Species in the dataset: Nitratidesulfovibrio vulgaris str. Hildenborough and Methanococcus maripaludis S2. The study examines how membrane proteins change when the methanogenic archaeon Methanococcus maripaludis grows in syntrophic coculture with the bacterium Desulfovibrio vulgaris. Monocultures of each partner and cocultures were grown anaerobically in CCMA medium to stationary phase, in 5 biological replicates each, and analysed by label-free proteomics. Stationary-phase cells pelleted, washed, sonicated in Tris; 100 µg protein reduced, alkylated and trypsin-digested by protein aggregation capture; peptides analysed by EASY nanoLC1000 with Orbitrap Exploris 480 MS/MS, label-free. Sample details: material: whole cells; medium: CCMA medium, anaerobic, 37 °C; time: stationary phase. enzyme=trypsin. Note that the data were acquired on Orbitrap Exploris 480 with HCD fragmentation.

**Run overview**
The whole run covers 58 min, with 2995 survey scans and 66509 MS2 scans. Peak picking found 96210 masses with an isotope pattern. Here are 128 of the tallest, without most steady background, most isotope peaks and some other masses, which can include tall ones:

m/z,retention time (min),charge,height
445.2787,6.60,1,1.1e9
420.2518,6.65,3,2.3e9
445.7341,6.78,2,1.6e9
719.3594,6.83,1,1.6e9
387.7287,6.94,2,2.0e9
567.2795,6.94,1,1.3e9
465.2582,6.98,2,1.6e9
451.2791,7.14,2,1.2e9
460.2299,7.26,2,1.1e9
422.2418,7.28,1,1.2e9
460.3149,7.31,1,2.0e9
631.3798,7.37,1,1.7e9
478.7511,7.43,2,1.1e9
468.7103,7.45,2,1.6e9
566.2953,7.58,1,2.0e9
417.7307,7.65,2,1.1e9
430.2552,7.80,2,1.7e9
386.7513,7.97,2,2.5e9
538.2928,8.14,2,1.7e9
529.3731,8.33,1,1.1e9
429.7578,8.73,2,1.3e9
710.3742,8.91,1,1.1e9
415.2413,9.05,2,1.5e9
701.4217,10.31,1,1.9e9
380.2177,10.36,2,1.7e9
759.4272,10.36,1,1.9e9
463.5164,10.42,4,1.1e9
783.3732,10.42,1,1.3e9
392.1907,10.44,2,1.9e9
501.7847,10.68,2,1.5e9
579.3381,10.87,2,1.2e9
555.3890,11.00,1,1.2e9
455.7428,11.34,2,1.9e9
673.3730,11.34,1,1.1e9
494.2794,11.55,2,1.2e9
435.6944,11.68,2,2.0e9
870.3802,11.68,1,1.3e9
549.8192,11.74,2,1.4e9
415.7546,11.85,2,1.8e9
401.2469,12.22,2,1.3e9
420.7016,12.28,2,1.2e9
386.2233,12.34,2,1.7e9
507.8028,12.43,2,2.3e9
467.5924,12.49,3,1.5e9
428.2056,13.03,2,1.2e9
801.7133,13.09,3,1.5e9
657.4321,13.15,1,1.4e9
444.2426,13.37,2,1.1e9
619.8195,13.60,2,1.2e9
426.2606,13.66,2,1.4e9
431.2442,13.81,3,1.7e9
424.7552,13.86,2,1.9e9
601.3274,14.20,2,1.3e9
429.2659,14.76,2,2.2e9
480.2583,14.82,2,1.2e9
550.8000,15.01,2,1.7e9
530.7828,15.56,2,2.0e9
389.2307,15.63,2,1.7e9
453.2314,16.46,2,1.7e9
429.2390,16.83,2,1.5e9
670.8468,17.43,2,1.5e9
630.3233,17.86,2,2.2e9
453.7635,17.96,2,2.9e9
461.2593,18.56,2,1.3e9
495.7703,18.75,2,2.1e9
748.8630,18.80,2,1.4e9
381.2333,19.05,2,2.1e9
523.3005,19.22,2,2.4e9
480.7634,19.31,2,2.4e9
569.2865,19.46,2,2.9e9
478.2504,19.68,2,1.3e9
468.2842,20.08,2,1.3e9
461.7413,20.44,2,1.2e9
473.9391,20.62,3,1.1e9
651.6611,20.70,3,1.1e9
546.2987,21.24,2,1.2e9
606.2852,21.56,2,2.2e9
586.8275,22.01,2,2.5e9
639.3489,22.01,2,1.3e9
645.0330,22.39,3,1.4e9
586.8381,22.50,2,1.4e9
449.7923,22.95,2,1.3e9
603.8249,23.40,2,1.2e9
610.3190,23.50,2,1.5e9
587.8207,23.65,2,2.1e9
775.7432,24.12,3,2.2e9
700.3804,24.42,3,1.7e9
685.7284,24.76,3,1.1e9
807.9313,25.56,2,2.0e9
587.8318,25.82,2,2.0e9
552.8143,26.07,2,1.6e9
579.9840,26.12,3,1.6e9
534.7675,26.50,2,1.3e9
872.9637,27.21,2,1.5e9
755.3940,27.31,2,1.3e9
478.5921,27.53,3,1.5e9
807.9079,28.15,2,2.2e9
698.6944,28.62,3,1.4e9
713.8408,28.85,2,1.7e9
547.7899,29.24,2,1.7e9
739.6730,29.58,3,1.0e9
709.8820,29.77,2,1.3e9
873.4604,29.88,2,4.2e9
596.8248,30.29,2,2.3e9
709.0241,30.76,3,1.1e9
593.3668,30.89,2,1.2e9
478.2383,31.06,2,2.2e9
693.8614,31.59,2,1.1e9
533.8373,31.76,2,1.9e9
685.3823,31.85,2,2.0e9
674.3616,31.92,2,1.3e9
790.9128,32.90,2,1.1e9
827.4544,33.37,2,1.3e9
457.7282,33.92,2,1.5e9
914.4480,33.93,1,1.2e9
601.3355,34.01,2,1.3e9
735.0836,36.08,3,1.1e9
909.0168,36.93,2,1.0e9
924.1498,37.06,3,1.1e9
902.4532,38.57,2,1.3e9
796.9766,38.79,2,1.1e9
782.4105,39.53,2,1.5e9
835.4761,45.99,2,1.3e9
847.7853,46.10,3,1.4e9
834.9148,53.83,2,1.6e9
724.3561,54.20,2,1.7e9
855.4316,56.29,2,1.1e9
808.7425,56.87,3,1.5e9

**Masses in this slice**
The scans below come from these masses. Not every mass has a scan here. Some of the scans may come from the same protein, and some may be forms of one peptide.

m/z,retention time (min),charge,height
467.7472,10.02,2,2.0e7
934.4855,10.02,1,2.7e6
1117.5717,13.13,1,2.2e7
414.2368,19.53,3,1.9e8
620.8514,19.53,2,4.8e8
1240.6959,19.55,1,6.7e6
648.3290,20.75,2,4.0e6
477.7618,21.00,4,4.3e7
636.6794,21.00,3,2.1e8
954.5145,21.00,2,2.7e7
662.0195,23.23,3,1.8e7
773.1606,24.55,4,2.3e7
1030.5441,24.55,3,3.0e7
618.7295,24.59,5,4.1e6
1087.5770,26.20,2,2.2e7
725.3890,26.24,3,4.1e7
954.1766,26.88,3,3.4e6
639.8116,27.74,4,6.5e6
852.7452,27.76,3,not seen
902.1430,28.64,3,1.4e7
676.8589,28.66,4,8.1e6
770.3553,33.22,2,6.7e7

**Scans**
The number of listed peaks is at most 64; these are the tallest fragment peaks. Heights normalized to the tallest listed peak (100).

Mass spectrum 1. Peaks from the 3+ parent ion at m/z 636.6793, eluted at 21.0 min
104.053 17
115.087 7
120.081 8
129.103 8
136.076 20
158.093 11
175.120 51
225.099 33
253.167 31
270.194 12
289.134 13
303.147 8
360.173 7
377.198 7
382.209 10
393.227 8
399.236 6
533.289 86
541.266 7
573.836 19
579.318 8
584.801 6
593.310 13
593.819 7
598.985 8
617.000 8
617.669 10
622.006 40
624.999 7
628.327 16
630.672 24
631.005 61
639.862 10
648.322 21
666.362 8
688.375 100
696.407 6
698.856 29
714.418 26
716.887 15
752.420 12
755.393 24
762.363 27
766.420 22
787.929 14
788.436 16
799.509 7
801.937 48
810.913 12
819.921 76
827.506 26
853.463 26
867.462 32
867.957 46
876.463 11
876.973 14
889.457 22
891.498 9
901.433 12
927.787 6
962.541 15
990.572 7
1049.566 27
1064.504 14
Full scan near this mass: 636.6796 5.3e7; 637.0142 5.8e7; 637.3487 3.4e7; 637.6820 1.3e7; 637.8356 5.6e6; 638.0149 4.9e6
Interpreted peaks: y1 +R 175.120 | y3 +AM 377.198 | y5 +GV 533.289 | y6 +D 648.322 | y7 +N 762.363 | y9++ +YR 541.266 | y12++ +TTI 698.856 | y13++ +I 755.393 | y14++ +E 819.921 | y15+++ +R 598.985 | b2 +LR 270.194 | b3 +E 399.236 | b6 +ITT 714.418 | b7 +I 827.506 | b8 +Y 990.572 | b9++ +R 573.836 | b11++ +ND 688.375 | b12++ +G 716.887 | b13++ +V 766.420 | b14++ +A 801.937 | b15++ +M 867.462 | y1-NH3 158.093 | y2-NH3 289.134 | y3-NH3 360.173 | y8-NH3 901.433 | y9-NH3 1064.504 | y14-H2O++ 810.913 | y15-NH3++ 889.457 | b2-NH3 253.167 | b3-NH3 382.209 | b6-H2O 696.407 | a7 799.509 | precursor-H2O+++ 630.672 | precursor-NH3+++ 631.005 | imm(M) 104.053 | imm(Y) 136.076 | b15++ M+1 867.957
Candidate: LREITTIYRNDGVAMR 0.99
Protein: Methyl-coenzyme M reductase subunit gamma (mcrG, Q6LWZ6, Methanococcus maripaludis)

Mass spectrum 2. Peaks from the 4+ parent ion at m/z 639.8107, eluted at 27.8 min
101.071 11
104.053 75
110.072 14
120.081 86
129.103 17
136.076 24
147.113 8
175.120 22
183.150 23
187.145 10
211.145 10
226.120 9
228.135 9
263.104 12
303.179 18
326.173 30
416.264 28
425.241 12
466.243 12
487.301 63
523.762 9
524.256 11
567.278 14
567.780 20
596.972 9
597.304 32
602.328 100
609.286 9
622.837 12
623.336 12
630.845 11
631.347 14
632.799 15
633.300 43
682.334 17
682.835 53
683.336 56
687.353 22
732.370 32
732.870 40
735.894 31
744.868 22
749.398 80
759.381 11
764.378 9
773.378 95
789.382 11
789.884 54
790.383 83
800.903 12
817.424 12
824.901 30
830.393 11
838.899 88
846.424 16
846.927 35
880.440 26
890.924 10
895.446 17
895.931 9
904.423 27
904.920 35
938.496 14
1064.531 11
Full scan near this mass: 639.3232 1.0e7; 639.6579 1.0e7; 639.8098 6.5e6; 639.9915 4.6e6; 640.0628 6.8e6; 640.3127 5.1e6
Interpreted peaks: y1 +R 175.120 | y2 +Q 303.179 | y3 +L 416.264 | y4 +A 487.301 | y5 +D 602.328 | y6 +F 749.398 | y7 +M 880.440 | b5 466.243 | b12++ 622.837 | b13++ +E 687.353 | b14++ +N(deam) 744.868 | b15++ +G 773.378 | b16++ +M 838.899 | b17++ +M 904.423 | y6-NH3 732.370 | b15-H2O++ 764.378 | b16-NH3++ 830.393 | a2 101.071 | int(FD) 263.104 | imm(M) 104.053 | imm(H) 110.072 | imm(F) 120.081 | b12++ M+1 623.336 | b17++ M+1 904.920
Candidate: GATVHGHSLRLDEN(deam)GMMFDALQR 0.98
Protein: Methyl-coenzyme M reductase subunit gamma (mcrG, Q6LWZ6, Methanococcus maripaludis)

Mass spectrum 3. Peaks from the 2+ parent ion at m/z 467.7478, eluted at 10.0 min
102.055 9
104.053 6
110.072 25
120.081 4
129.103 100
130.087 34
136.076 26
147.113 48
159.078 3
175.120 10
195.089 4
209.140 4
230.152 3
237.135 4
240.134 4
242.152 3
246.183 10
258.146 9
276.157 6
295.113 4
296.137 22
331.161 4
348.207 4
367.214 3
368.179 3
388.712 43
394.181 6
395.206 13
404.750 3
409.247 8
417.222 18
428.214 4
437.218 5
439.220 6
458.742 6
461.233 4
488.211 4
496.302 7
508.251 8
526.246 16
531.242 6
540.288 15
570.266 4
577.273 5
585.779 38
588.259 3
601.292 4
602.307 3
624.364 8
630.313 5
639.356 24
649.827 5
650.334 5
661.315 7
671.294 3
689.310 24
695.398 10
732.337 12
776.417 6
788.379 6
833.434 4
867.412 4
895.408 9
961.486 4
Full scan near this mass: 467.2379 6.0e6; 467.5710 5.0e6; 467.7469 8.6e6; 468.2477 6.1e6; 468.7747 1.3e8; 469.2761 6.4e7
Interpreted peaks: y1 +K 147.113 | y2 +V 246.183 | y3 +Y 409.247 | y4 +M 540.288 | y5 +V 639.356 | y6 +H 776.417 | y6++ 388.712 | y7 +G 833.434 | y7++ 417.222 | b2 +TG 159.078 | b3 +H 296.137 | b4 +V 395.206 | b5 +M 526.246 | b6 +Y 689.310 | b7 +V 788.379 | y1-H2O 129.103 | y1-NH3 130.087 | b6-H2O 671.294 | a4 367.214 | a6 661.315 | precursor-H2O++ 458.742 | int(GH) 195.089 | int(HV-CO) 209.140 | int(HV) 237.135 | int(MY) 295.113 | int(HVM) 368.179 | int(VMY) 394.181 | int(HVMY) 531.242 | imm(M) 104.053 | imm(H) 110.072 | imm(Y) 136.076
Candidate: TGHVMYVK 0.99
Protein: Methyl-coenzyme M reductase subunit gamma (mcrG, Q6LWZ6, Methanococcus maripaludis)

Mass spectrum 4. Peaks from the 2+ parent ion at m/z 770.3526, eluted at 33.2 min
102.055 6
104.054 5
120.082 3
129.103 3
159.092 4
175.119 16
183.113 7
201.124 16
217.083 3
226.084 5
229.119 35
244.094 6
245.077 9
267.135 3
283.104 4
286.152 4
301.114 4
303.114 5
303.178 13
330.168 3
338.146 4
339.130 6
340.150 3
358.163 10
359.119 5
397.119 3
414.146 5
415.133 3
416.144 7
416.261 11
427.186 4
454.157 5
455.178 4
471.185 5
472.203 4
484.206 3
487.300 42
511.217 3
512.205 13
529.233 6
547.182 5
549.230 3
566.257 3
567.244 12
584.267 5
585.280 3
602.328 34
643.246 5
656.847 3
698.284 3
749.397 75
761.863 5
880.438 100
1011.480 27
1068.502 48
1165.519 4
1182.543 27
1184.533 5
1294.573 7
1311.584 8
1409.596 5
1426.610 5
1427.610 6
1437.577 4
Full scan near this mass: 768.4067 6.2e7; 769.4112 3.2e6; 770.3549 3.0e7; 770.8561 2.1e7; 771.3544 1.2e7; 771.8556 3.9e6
Relative to scan 2, this peptide measures about 1016.52 Da lighter. The peaks in common include that scan's y1, y2, y3, y4, y5, y6 and y7.
Interpreted peaks: y1 +R 175.119 | y2 +Q 303.178 | y3 +L 416.261 | y4 +A 487.300 | y5 +D 602.328 | y6 +F 749.397 | y7 +M 880.438 | y8 +M 1011.480 | y9 +G 1068.502 | y10 +N 1182.543 | y11 +E 1311.584 | y12 +D 1426.610 | b2 +LD 229.119 | b3 +E 358.163 | b4 +N 472.203 | y2-NH3 286.152 | y10-NH3 1165.519 | y12-NH3 1409.596 | b3-H2O 340.150 | b4-NH3 455.178 | b5-H2O 511.217 | b5-NH3 512.205 | b6-NH3 643.246 | a2 201.124 | a3 330.168 | int(DE-CO) 217.083 | int(EN-H2O) 226.084 | int(EN) 244.094 | int(DE) 245.077 | int(ENG-H2O) 283.104 | int(ENG) 301.114 | int(NGM) 303.114 | int(DEN) 359.119 | int(DENG) 416.144 | imm(E) 102.055 | imm(M) 104.054 | imm(F) 120.082 | y12 M+1 1427.610
Candidate: LDENGMMFDALQR 0.99
Protein: Methyl-coenzyme M reductase subunit gamma (mcrG, Q6LWZ6, Methanococcus maripaludis)

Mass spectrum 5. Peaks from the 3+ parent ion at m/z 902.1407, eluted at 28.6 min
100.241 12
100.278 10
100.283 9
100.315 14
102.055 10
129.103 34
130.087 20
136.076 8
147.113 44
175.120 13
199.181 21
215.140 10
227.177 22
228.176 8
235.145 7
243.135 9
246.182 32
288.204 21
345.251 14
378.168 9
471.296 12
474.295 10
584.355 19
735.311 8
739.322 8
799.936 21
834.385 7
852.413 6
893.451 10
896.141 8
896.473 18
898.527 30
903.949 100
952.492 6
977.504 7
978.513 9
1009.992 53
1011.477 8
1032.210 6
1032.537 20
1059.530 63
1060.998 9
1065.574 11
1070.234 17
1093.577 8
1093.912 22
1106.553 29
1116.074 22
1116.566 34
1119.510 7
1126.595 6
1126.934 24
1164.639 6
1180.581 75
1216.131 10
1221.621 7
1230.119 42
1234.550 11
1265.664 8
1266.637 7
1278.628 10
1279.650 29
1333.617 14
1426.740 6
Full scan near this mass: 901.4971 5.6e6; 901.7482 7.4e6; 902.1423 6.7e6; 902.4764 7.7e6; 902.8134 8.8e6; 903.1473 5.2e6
Interpreted peaks: y1 +K 147.113 | y2 +V 246.182 | y3 +V 345.251 | y4 +E 474.295 | y8 898.527 | y15++ 799.936 | b2 +EI 243.135 | b9 1106.553 | b16++ 903.949 | b18++ +PD 1009.992 | b19++ +V 1059.530 | b20++ +I 1116.074 | b21++ +E 1180.581 | b22++ +V 1230.119 | b23++ +V 1279.650 | y1-H2O 129.103 | y1-NH3 130.087 | a1 102.055 | a2 215.140 | precursor-H2O+++ 896.141 | precursor-NH3+++ 896.473 | imm(Y) 136.076 | b20++ M+1 1116.566
Candidate: EITTIYRNDGVAMRADPDVIEVVK 0.90
Protein: Methyl-coenzyme M reductase subunit gamma (mcrG, Q6LWZ6, Methanococcus maripaludis)

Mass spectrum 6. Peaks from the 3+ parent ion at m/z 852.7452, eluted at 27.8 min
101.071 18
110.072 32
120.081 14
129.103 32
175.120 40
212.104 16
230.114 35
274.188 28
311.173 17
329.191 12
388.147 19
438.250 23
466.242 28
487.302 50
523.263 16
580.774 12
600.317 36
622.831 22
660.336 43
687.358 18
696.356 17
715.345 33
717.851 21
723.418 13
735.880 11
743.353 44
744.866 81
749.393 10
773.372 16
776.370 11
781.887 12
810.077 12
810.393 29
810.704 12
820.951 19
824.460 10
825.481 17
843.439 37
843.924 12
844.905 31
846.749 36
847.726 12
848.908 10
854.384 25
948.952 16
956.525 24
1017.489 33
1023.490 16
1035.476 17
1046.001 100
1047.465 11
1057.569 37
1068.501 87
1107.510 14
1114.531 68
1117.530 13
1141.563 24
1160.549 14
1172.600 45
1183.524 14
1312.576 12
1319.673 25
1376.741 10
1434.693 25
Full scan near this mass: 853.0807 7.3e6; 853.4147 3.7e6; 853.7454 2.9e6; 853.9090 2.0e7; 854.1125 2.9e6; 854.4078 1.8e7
Same neutral mass as scan 2, in a different charge state and at about the same time. Shared peaks include scan 2's b5, b12++, b13++, b14++, b15++, y1, y4 and y6.
Interpreted peaks: y1 +R 175.120 | y4 +ALQ 487.302 | y6 +FD 749.393 | y9 +GMM 1068.501 | y10 +N(deam) 1183.524 | y11 +E 1312.576 | y14++ +RLD 848.908 | y16++ +SL 948.952 | y17++ +H 1017.489 | y18++ +G 1046.001 | y19++ +H 1114.531 | y20+++ +V 776.370 | b3 +GAT 230.114 | b5 +VH 466.242 | b6 +G 523.263 | b12++ 622.831 | b13++ +E 687.358 | b14++ +N(deam) 744.866 | b15++ +G 773.372 | b19++ 1035.476 | b3-H2O 212.104 | b4-H2O 311.173 | a2 101.071 | a5 438.250 | precursor-H2O+++ 846.749 | imm(H) 110.072 | imm(F) 120.081
Candidate: GATVHGHSLRLDEN(deam)GMMFDALQR 0.99
Protein: Methyl-coenzyme M reductase subunit gamma (mcrG, Q6LWZ6, Methanococcus maripaludis)

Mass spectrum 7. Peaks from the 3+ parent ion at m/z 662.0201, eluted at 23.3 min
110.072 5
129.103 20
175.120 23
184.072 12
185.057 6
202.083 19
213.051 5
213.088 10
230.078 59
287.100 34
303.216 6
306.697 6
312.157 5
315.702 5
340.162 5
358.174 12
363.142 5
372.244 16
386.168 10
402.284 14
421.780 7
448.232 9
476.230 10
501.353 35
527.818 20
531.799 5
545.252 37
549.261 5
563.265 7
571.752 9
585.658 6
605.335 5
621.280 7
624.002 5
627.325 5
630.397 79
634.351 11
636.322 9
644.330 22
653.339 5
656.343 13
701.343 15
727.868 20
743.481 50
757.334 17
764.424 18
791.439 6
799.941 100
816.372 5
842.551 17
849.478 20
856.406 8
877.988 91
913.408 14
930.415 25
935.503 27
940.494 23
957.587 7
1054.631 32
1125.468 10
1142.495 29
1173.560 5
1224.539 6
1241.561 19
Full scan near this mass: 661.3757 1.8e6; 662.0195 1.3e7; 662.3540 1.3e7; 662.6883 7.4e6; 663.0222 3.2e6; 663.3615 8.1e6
Interpreted peaks: y1 +R 175.120 | y2 +K 303.216 | y3 +V 402.284 | y4 +V 501.353 | y5 +E 630.397 | y5++ 315.702 | y6 +I 743.481 | y6++ 372.244 | y7 +V 842.551 | y7++ 421.780 | y8 +D 957.587 | y9 +P 1054.631 | y9++ 527.818 | y13++ 764.424 | y14++ +A 799.941 | y15++ +V 849.478 | y16++ +G 877.988 | y16+++ 585.658 | y17++ +D 935.503 | y17+++ 624.002 | b2 +ND 230.078 | b3 +G 287.100 | b4 +V 386.168 | b9 930.415 | b11 +PD 1142.495 | b11++ 571.752 | b12 +V 1241.561 | b12++ 621.280 | y5-H2O++ 306.697 | b2-NH3 213.051 | b11-NH3 1125.468 | b12-NH3 1224.539 | a2 202.083 | a4 358.174 | precursor-NH3+++ 656.343 | int(DP) 213.088 | int(PDV) 312.157
Candidate: NDGVAMRADPDVIEVVKR 0.99
Protein: Methyl-coenzyme M reductase subunit gamma (mcrG, Q6LWZ6, Methanococcus maripaludis)

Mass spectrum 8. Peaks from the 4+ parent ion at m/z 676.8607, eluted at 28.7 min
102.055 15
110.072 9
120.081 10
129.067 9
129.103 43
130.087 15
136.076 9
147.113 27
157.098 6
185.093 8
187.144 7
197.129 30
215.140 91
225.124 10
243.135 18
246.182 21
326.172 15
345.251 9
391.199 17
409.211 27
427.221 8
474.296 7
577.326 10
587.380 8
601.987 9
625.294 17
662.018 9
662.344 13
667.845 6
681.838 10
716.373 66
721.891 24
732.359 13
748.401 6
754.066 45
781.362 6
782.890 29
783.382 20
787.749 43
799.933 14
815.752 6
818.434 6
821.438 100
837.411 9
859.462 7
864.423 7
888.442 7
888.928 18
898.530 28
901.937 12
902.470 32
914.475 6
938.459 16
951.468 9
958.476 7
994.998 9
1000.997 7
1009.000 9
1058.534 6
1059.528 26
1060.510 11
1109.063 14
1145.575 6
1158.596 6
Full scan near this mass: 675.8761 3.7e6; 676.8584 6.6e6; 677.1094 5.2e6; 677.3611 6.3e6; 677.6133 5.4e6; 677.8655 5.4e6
The same neutral mass as scan 5, at another charge and at about the same time. Shared peaks include scan 5's b2, b19++, y1, y2, y3, y4, y8 and y15++.
Interpreted peaks: y1 +K 147.113 | y2 +V 246.182 | y3 +V 345.251 | y4 +E 474.296 | y5 +I 587.380 | y8 +PDV 898.530 | y13++ 721.891 | y15++ +GV 799.933 | y17++ +ND 914.475 | y18+++ +R 662.018 | y19+++ +Y 716.373 | y20+++ +I 754.066 | y21+++ +T 787.749 | y22+++ +T 821.438 | b2 +EI 243.135 | b19++ 1059.528 | y1-H2O 129.103 | y1-NH3 130.087 | b2-H2O 225.124 | b3-H2O 326.172 | b4-H2O 427.221 | b10-H2O 1145.575 | a1 102.055 | a2 215.140 | int(GV) 157.098 | imm(Y) 136.076
Candidate: EITTIYRNDGVAMRADPDVIEVVK 0.99
Protein: Methyl-coenzyme M reductase subunit gamma (mcrG, Q6LWZ6, Methanococcus maripaludis)

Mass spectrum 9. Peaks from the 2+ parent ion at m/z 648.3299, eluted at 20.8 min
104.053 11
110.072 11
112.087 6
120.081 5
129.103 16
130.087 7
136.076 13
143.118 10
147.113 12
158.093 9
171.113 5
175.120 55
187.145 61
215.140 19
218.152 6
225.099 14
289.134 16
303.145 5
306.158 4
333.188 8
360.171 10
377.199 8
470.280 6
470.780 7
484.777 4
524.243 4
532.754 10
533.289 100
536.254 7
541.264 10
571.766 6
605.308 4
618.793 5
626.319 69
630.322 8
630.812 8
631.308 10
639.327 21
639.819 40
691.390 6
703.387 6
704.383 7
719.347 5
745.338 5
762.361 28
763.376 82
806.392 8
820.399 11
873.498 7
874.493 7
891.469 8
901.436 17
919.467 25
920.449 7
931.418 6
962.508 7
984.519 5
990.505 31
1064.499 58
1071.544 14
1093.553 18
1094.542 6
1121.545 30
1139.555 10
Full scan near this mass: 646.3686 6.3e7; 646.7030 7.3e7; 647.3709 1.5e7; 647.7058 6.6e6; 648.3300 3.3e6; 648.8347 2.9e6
Compared with scan 1, this peptide measures about 612.37 Da lighter. The peaks in common include scan 1's y1, y3, y5, y7 and y9++. Shifted by that mass: that scan's b7 to 215.140 (b2 here).
Interpreted peaks: y1 +R 175.120 | y2 +M 306.158 | y3 +A 377.199 | y5 +GV 533.289 | y7 +ND 762.361 | y9++ +YR 541.264 | b2 +TI 215.140 | b6 763.376 | b7 +G 820.399 | b8 +V 919.467 | b9 +A 990.505 | b10 +M 1121.545 | y1-NH3 158.093 | y2-NH3 289.134 | y3-NH3 360.171 | y7-NH3 745.338 | y9-NH3 1064.499 | y9-NH3++ 532.754 | a2 187.145 | a8 891.469 | a9 962.508 | a10 1093.553 | precursor-H2O++ 639.327 | precursor-NH3++ 639.819 | int(VA-CO) 143.118 | int(VA) 171.113 | imm(M) 104.053 | imm(R-NH3) 112.087 | imm(Y) 136.076
Candidate: TIYRNDGVAMR 0.99
Protein: Methyl-coenzyme M reductase subunit gamma (mcrG, Q6LWZ6, Methanococcus maripaludis)

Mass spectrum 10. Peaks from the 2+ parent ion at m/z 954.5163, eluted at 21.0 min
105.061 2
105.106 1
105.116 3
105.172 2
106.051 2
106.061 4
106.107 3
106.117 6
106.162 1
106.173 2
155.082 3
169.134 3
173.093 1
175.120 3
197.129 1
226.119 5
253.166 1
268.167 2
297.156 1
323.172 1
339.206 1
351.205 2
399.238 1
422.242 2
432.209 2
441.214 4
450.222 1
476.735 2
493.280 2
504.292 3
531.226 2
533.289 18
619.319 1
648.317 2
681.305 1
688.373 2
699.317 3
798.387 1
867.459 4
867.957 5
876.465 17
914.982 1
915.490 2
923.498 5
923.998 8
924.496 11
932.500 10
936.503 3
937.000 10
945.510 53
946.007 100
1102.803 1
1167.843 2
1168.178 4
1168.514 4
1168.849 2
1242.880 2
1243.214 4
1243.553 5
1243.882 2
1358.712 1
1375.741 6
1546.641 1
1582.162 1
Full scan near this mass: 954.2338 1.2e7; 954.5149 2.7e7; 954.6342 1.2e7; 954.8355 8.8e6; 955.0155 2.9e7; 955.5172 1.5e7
The same neutral mass as scan 1, at another charge and at about the same time. The peaks in common include scan 1's b3, b11++, b15++, y1, y5 and y6.
Interpreted peaks: y1 +R 175.120 | y5 533.289 | y6 +D 648.317 | b3 +LRE 399.238 | b11 1375.741 | b11++ 688.373 | b15++ 867.459 | b2-NH3 253.166 | b11-NH3 1358.712 | precursor-H2O++ 945.510 | precursor-NH3++ 946.007 | b15++ M+1 867.957
Candidate: LREITTIYRNDGVAMR 0.90
Protein: Methyl-coenzyme M reductase subunit gamma (mcrG, Q6LWZ6, Methanococcus maripaludis)

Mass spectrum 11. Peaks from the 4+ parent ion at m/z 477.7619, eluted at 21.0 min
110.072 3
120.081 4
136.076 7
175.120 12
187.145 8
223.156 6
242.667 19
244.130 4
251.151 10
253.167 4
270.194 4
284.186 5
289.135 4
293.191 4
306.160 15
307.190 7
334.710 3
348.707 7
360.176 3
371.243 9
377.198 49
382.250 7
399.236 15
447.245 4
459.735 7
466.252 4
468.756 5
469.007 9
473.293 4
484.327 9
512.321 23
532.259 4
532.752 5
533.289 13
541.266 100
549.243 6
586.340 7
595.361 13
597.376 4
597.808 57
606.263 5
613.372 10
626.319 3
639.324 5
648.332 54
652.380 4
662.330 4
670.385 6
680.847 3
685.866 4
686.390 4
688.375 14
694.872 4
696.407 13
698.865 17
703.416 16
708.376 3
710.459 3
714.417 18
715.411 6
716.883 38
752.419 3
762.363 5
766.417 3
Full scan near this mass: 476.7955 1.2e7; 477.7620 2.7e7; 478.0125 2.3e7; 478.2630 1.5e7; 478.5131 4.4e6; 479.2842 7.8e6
Same neutral mass as scan 10, at another charge and at about the same time. Shared peaks include that scan's b3, b11++, y1 and y5.
Interpreted peaks: y1 +R 175.120 | y2 +M 306.160 | y3 +A 377.198 | y5 +GV 533.289 | y7 +ND 762.363 | y8++ +R 459.735 | y9++ +Y 541.266 | y10++ +I 597.808 | y11++ +T 648.332 | b2 +LR 270.194 | b3 +E 399.236 | b4 +I 512.321 | b5 +T 613.372 | b5++ 307.190 | b6 +T 714.417 | b11++ 688.375 | b12++ +G 716.883 | b13++ +V 766.417 | y2-NH3 289.135 | y3-NH3 360.176 | y9-H2O++ 532.259 | y9-NH3++ 532.752 | y11-H2O++ 639.324 | b2-NH3 253.167 | b5-H2O 595.361 | b6-H2O 696.407 | b6-H2O++ 348.707 | b12-NH3++ 708.376 | a3 371.243 | a4 484.327 | int(YRND) 549.243 | imm(Y) 136.076
Candidate: LREITTIYRNDGVAMR 0.99
Protein: Methyl-coenzyme M reductase subunit gamma (mcrG, Q6LWZ6, Methanococcus maripaludis)

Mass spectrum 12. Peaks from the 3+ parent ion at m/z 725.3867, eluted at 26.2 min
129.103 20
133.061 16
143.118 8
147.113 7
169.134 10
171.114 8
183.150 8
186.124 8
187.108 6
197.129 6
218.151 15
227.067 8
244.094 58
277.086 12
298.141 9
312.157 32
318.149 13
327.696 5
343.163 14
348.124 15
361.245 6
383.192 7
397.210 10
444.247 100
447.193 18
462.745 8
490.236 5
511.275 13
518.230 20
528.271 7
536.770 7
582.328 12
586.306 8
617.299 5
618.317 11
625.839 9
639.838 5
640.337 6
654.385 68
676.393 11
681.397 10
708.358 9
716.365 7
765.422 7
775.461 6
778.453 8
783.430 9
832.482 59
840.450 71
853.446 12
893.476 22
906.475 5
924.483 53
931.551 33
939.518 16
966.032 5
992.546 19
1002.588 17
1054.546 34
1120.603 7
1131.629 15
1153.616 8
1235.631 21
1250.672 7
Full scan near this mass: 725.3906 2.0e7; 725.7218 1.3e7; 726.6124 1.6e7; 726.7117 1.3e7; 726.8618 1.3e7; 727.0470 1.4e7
Interpreted peaks: y1 +K 147.113 | y2 +A 218.151 | y4 +PE 444.247 | y6 +PI 654.385 | y6++ 327.696 | y7 +E 783.430 | y8 +G 840.450 | y9 +V 939.518 | y10 +D 1054.546 | y11 +V 1153.616 | y12 +P 1250.672 | y12++ 625.839 | y19++ 966.032 | b2 +DQ 244.094 | b3 +V 343.163 | b8 853.446 | b9 +A 924.483 | b9++ 462.745 | b10++ +P 511.275 | b11 +V 1120.603 | b12 +D 1235.631 | b12++ 618.317 | y1-H2O 129.103 | y7-H2O 765.422 | b2-NH3 227.067 | b9-H2O 906.475 | int(PV-CO) 169.134 | int(GK) 186.124 | int(PV) 197.129 | int(PEA) 298.141 | int(PVD) 312.157 | int(DAPV) 383.192 | int(PLDA) 397.210
Candidate: DQVGKPLDAPVDVGEPIPEAK 0.99
Protein: Methyl-coenzyme M reductase subunit gamma (mcrG, Q6LWZ6, Methanococcus maripaludis)

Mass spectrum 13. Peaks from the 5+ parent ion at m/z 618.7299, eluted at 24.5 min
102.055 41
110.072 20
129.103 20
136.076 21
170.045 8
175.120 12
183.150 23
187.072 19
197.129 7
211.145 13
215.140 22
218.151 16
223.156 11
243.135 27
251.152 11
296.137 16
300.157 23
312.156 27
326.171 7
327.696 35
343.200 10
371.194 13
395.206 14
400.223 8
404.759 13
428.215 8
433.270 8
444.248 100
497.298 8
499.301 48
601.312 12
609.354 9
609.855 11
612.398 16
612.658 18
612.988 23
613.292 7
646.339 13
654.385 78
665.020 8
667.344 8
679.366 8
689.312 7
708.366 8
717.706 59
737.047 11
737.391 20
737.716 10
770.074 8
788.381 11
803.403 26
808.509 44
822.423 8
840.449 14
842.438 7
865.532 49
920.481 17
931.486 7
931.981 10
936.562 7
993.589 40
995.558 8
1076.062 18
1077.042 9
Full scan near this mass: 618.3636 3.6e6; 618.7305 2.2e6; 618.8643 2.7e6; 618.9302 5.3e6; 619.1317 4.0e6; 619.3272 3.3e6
Against scan 12, the neutral mass is about 915.47 Da heavier. The peaks in common include that scan's y2, y4, y6, y6++ and y8. Shifted by that mass, divided by the ion's charge: scan 12's b9++ to 920.481 (b17++ here), b12++ to 1076.062 (b20++ here).
Interpreted peaks: y2 +AK 218.151 | y4 +PE 444.248 | y6 +PI 654.385 | y6++ 327.696 | y8 +GE 840.449 | b3 +TGH 296.137 | b4 +V 395.206 | b6 +MY 689.312 | b7 +V 788.381 | b17++ 920.481 | b18+++ +P 646.339 | b19+++ +V 679.366 | b20++ +D 1076.062 | b20+++ 717.706 | y1-H2O 129.103 | int(PVD) 312.156 | int(PLD) 326.171 | int(VKD) 343.200 | imm(E) 102.055 | imm(H) 110.072 | imm(Y) 136.076
Candidate: TGHVMYVKDQVGKPLDAPVDVGEPIPEAK 0.90
Protein: Methyl-coenzyme M reductase subunit gamma (mcrG, Q6LWZ6, Methanococcus maripaludis)
Likely also present: LEGAGPVLPQVR, charge 2, m/z 618.37; its peaks: y1 175.120 | b2 243.135 | b3 300.157 | b4 371.194 | b5 428.215 | y4 499.301 | y7 808.509 | y8 865.532 | y9 936.562 | y10 993.589

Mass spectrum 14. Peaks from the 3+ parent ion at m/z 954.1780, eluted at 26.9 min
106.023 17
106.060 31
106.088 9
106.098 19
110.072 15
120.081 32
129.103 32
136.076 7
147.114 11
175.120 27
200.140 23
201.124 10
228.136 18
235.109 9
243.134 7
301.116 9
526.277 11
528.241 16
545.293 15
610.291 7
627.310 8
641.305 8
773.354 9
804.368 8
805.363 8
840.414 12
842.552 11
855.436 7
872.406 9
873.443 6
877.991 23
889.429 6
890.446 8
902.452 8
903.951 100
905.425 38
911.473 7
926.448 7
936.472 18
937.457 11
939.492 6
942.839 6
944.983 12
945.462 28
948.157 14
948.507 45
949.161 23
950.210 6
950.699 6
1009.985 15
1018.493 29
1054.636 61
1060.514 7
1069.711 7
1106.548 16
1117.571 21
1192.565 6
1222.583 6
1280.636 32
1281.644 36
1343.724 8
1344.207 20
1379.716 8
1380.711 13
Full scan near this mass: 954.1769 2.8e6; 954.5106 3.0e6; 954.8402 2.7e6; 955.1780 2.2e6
Relative to scan 8, this peptide measures about 156.10 Da heavier. Shared peaks include that scan's b2. Moved by the same mass, divided by the ion's charge: scan 8's y8 to 1054.636 (y9 here), y15++ to 877.991 (y16++ here).
Interpreted peaks: y1 +R 175.120 | y7 842.552 | y9 +PD 1054.636 | y16++ 877.991 | b2 +EI 243.134 | b9 1106.548 | b16++ 903.951 | b18++ +PD 1009.985 | b24++ 1343.724 | precursor-NH3+++ 948.507 | int(GVA) 228.136 | imm(Y) 136.076
Candidate: EITTIYRNDGVAMRADPDVIEVVKR 0.60
Protein: Methyl-coenzyme M reductase subunit gamma (mcrG, Q6LWZ6, Methanococcus maripaludis), if the peptide is right

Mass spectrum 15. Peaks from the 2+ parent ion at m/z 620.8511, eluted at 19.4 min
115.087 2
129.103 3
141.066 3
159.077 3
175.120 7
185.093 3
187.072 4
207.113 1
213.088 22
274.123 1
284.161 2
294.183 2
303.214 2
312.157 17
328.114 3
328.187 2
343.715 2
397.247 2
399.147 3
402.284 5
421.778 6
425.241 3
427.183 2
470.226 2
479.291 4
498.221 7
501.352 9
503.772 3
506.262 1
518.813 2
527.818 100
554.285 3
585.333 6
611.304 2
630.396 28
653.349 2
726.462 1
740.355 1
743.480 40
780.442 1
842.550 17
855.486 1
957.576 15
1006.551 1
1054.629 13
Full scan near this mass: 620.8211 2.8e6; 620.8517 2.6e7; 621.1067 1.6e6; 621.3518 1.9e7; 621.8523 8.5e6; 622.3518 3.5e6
Against scan 7, this peptide measures about 743.35 Da lighter. The peaks in common include scan 7's y4, y5, y6, y7, y7++, y8, y9 and y9++. Shifted by that mass: scan 7's b12 to 498.221 (b5 here).
Interpreted peaks: y1 +R 175.120 | y2 +K 303.214 | y3 +V 402.284 | y4 +V 501.352 | y5 +E 630.396 | y6 +I 743.480 | y7 +V 842.550 | y7++ 421.778 | y8 +D 957.576 | y8++ 479.291 | y9 +P 1054.629 | y9++ 527.818 | y10++ +D 585.333 | b2 +AD 187.072 | b5 +PDV 498.221 | b6 +I 611.304 | b7 +E 740.355 | y9-H2O++ 518.813 | a2 159.077 | a5 470.226 | int(DP-CO) 185.093 | int(DP) 213.088 | int(PDV) 312.157 | int(DPD) 328.114 | int(DVI) 328.187 | int(PDVI) 425.241 | int(DPDV) 427.183 | int(PDVIE) 554.285 | int(PDVIEV) 653.349
Candidate: ADPDVIEVVKR 0.99
Protein: Methyl-coenzyme M reductase subunit gamma (mcrG, Q6LWZ6, Methanococcus maripaludis)

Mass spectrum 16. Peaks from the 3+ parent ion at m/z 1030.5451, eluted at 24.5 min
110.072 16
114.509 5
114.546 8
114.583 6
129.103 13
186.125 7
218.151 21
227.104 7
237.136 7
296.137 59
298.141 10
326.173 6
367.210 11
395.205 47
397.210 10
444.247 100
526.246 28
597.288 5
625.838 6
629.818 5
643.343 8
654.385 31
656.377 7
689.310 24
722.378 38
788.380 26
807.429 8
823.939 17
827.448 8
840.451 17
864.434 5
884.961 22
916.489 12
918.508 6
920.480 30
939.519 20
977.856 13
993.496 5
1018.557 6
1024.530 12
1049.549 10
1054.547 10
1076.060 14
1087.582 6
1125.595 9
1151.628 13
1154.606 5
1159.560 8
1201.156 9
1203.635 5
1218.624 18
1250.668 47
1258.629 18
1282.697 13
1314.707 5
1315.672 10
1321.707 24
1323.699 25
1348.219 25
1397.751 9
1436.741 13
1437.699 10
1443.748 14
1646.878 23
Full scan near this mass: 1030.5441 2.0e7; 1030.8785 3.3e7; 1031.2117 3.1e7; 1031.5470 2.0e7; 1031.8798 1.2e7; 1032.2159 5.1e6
The same neutral mass as scan 13, in a different charge state and at about the same time. Shared peaks include that scan's b6, b7, b17++, b20++, y2, y4, y6 and y8.
Interpreted peaks: y2 +AK 218.151 | y4 +PE 444.247 | y6 +PI 654.385 | y8 +GE 840.451 | y9 +V 939.519 | y10 +D 1054.547 | y12 +PV 1250.668 | y12++ 625.838 | y13 +A 1321.707 | y14 +D 1436.741 | y16 +PL 1646.878 | y16++ 823.939 | y21++ 1087.582 | y22++ +K 1151.628 | y23++ +V 1201.156 | y24++ +Y 1282.697 | y25++ +M 1348.219 | y26++ +V 1397.751 | y27+++ +H 977.856 | b3 +TGH 296.137 | b4 +V 395.205 | b5 +M 526.246 | b6 +Y 689.310 | b7 +V 788.380 | b10 +KDQ 1159.560 | b11 +V 1258.629 | b11++ 629.818 | b13 +GK 1443.748 | b13++ 722.378 | b15++ +PL 827.448 | b16++ +D 884.961 | b17++ +A 920.480 | b20++ +PVD 1076.060 | b21++ +V 1125.595 | b23++ +GE 1218.624 | b25++ +PI 1323.699 | y1-H2O 129.103 | a4 367.210 | precursor-H2O+++ 1024.530 | int(GK) 186.125 | int(EP) 227.104 | int(HV) 237.136 | int(PEA) 298.141 | int(PLD) 326.173 | int(PLDA) 397.210 | int(PVDVGE) 597.288 | imm(H) 110.072
Candidate: TGHVMYVKDQVGKPLDAPVDVGEPIPEAK 0.99
Protein: Methyl-coenzyme M reductase subunit gamma (mcrG, Q6LWZ6, Methanococcus maripaludis)

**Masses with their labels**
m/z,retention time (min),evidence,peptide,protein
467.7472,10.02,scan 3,TGHVMYVK,mcrG
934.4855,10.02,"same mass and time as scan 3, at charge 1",TGHVMYVK,mcrG
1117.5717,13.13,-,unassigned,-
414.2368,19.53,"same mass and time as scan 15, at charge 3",ADPDVIEVVKR,mcrG
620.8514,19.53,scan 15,ADPDVIEVVKR,mcrG
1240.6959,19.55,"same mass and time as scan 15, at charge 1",ADPDVIEVVKR,mcrG
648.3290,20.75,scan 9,TIYRNDGVAMR,mcrG
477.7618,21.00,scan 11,LREITTIYRNDGVAMR,mcrG
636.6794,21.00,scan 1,LREITTIYRNDGVAMR,mcrG
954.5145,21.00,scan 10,LREITTIYRNDGVAMR,mcrG
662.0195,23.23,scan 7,NDGVAMRADPDVIEVVKR,mcrG
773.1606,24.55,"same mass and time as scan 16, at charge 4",TGHVMYVKDQVGKPLDAPVDVGEPIPEAK,mcrG
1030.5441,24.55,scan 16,TGHVMYVKDQVGKPLDAPVDVGEPIPEAK,mcrG
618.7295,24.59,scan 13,TGHVMYVKDQVGKPLDAPVDVGEPIPEAK,mcrG
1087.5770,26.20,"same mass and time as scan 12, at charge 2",DQVGKPLDAPVDVGEPIPEAK,mcrG
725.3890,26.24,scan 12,DQVGKPLDAPVDVGEPIPEAK,mcrG
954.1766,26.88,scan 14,EITTIYRNDGVAMRADPDVIEVVKR (uncertain),"mcrG, if the peptide is right"
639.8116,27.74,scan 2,GATVHGHSLRLDEN(deam)GMMFDALQR,mcrG
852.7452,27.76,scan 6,GATVHGHSLRLDEN(deam)GMMFDALQR,mcrG
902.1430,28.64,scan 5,EITTIYRNDGVAMRADPDVIEVVK,mcrG
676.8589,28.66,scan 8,EITTIYRNDGVAMRADPDVIEVVK,mcrG
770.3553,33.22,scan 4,LDENGMMFDALQR,mcrG

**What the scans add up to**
- Scans 1, 2, 3, 4, 5, 6, 7, 8, 9, 10, 11, 12, 13, 15 and 16: 10 peptides of Methyl-coenzyme M reductase subunit gamma (mcrG, Q6LWZ6, Methanococcus maripaludis). These scans cover residues 156-178 and 185-240 of its 260 residues. Scan 14 may belong here too.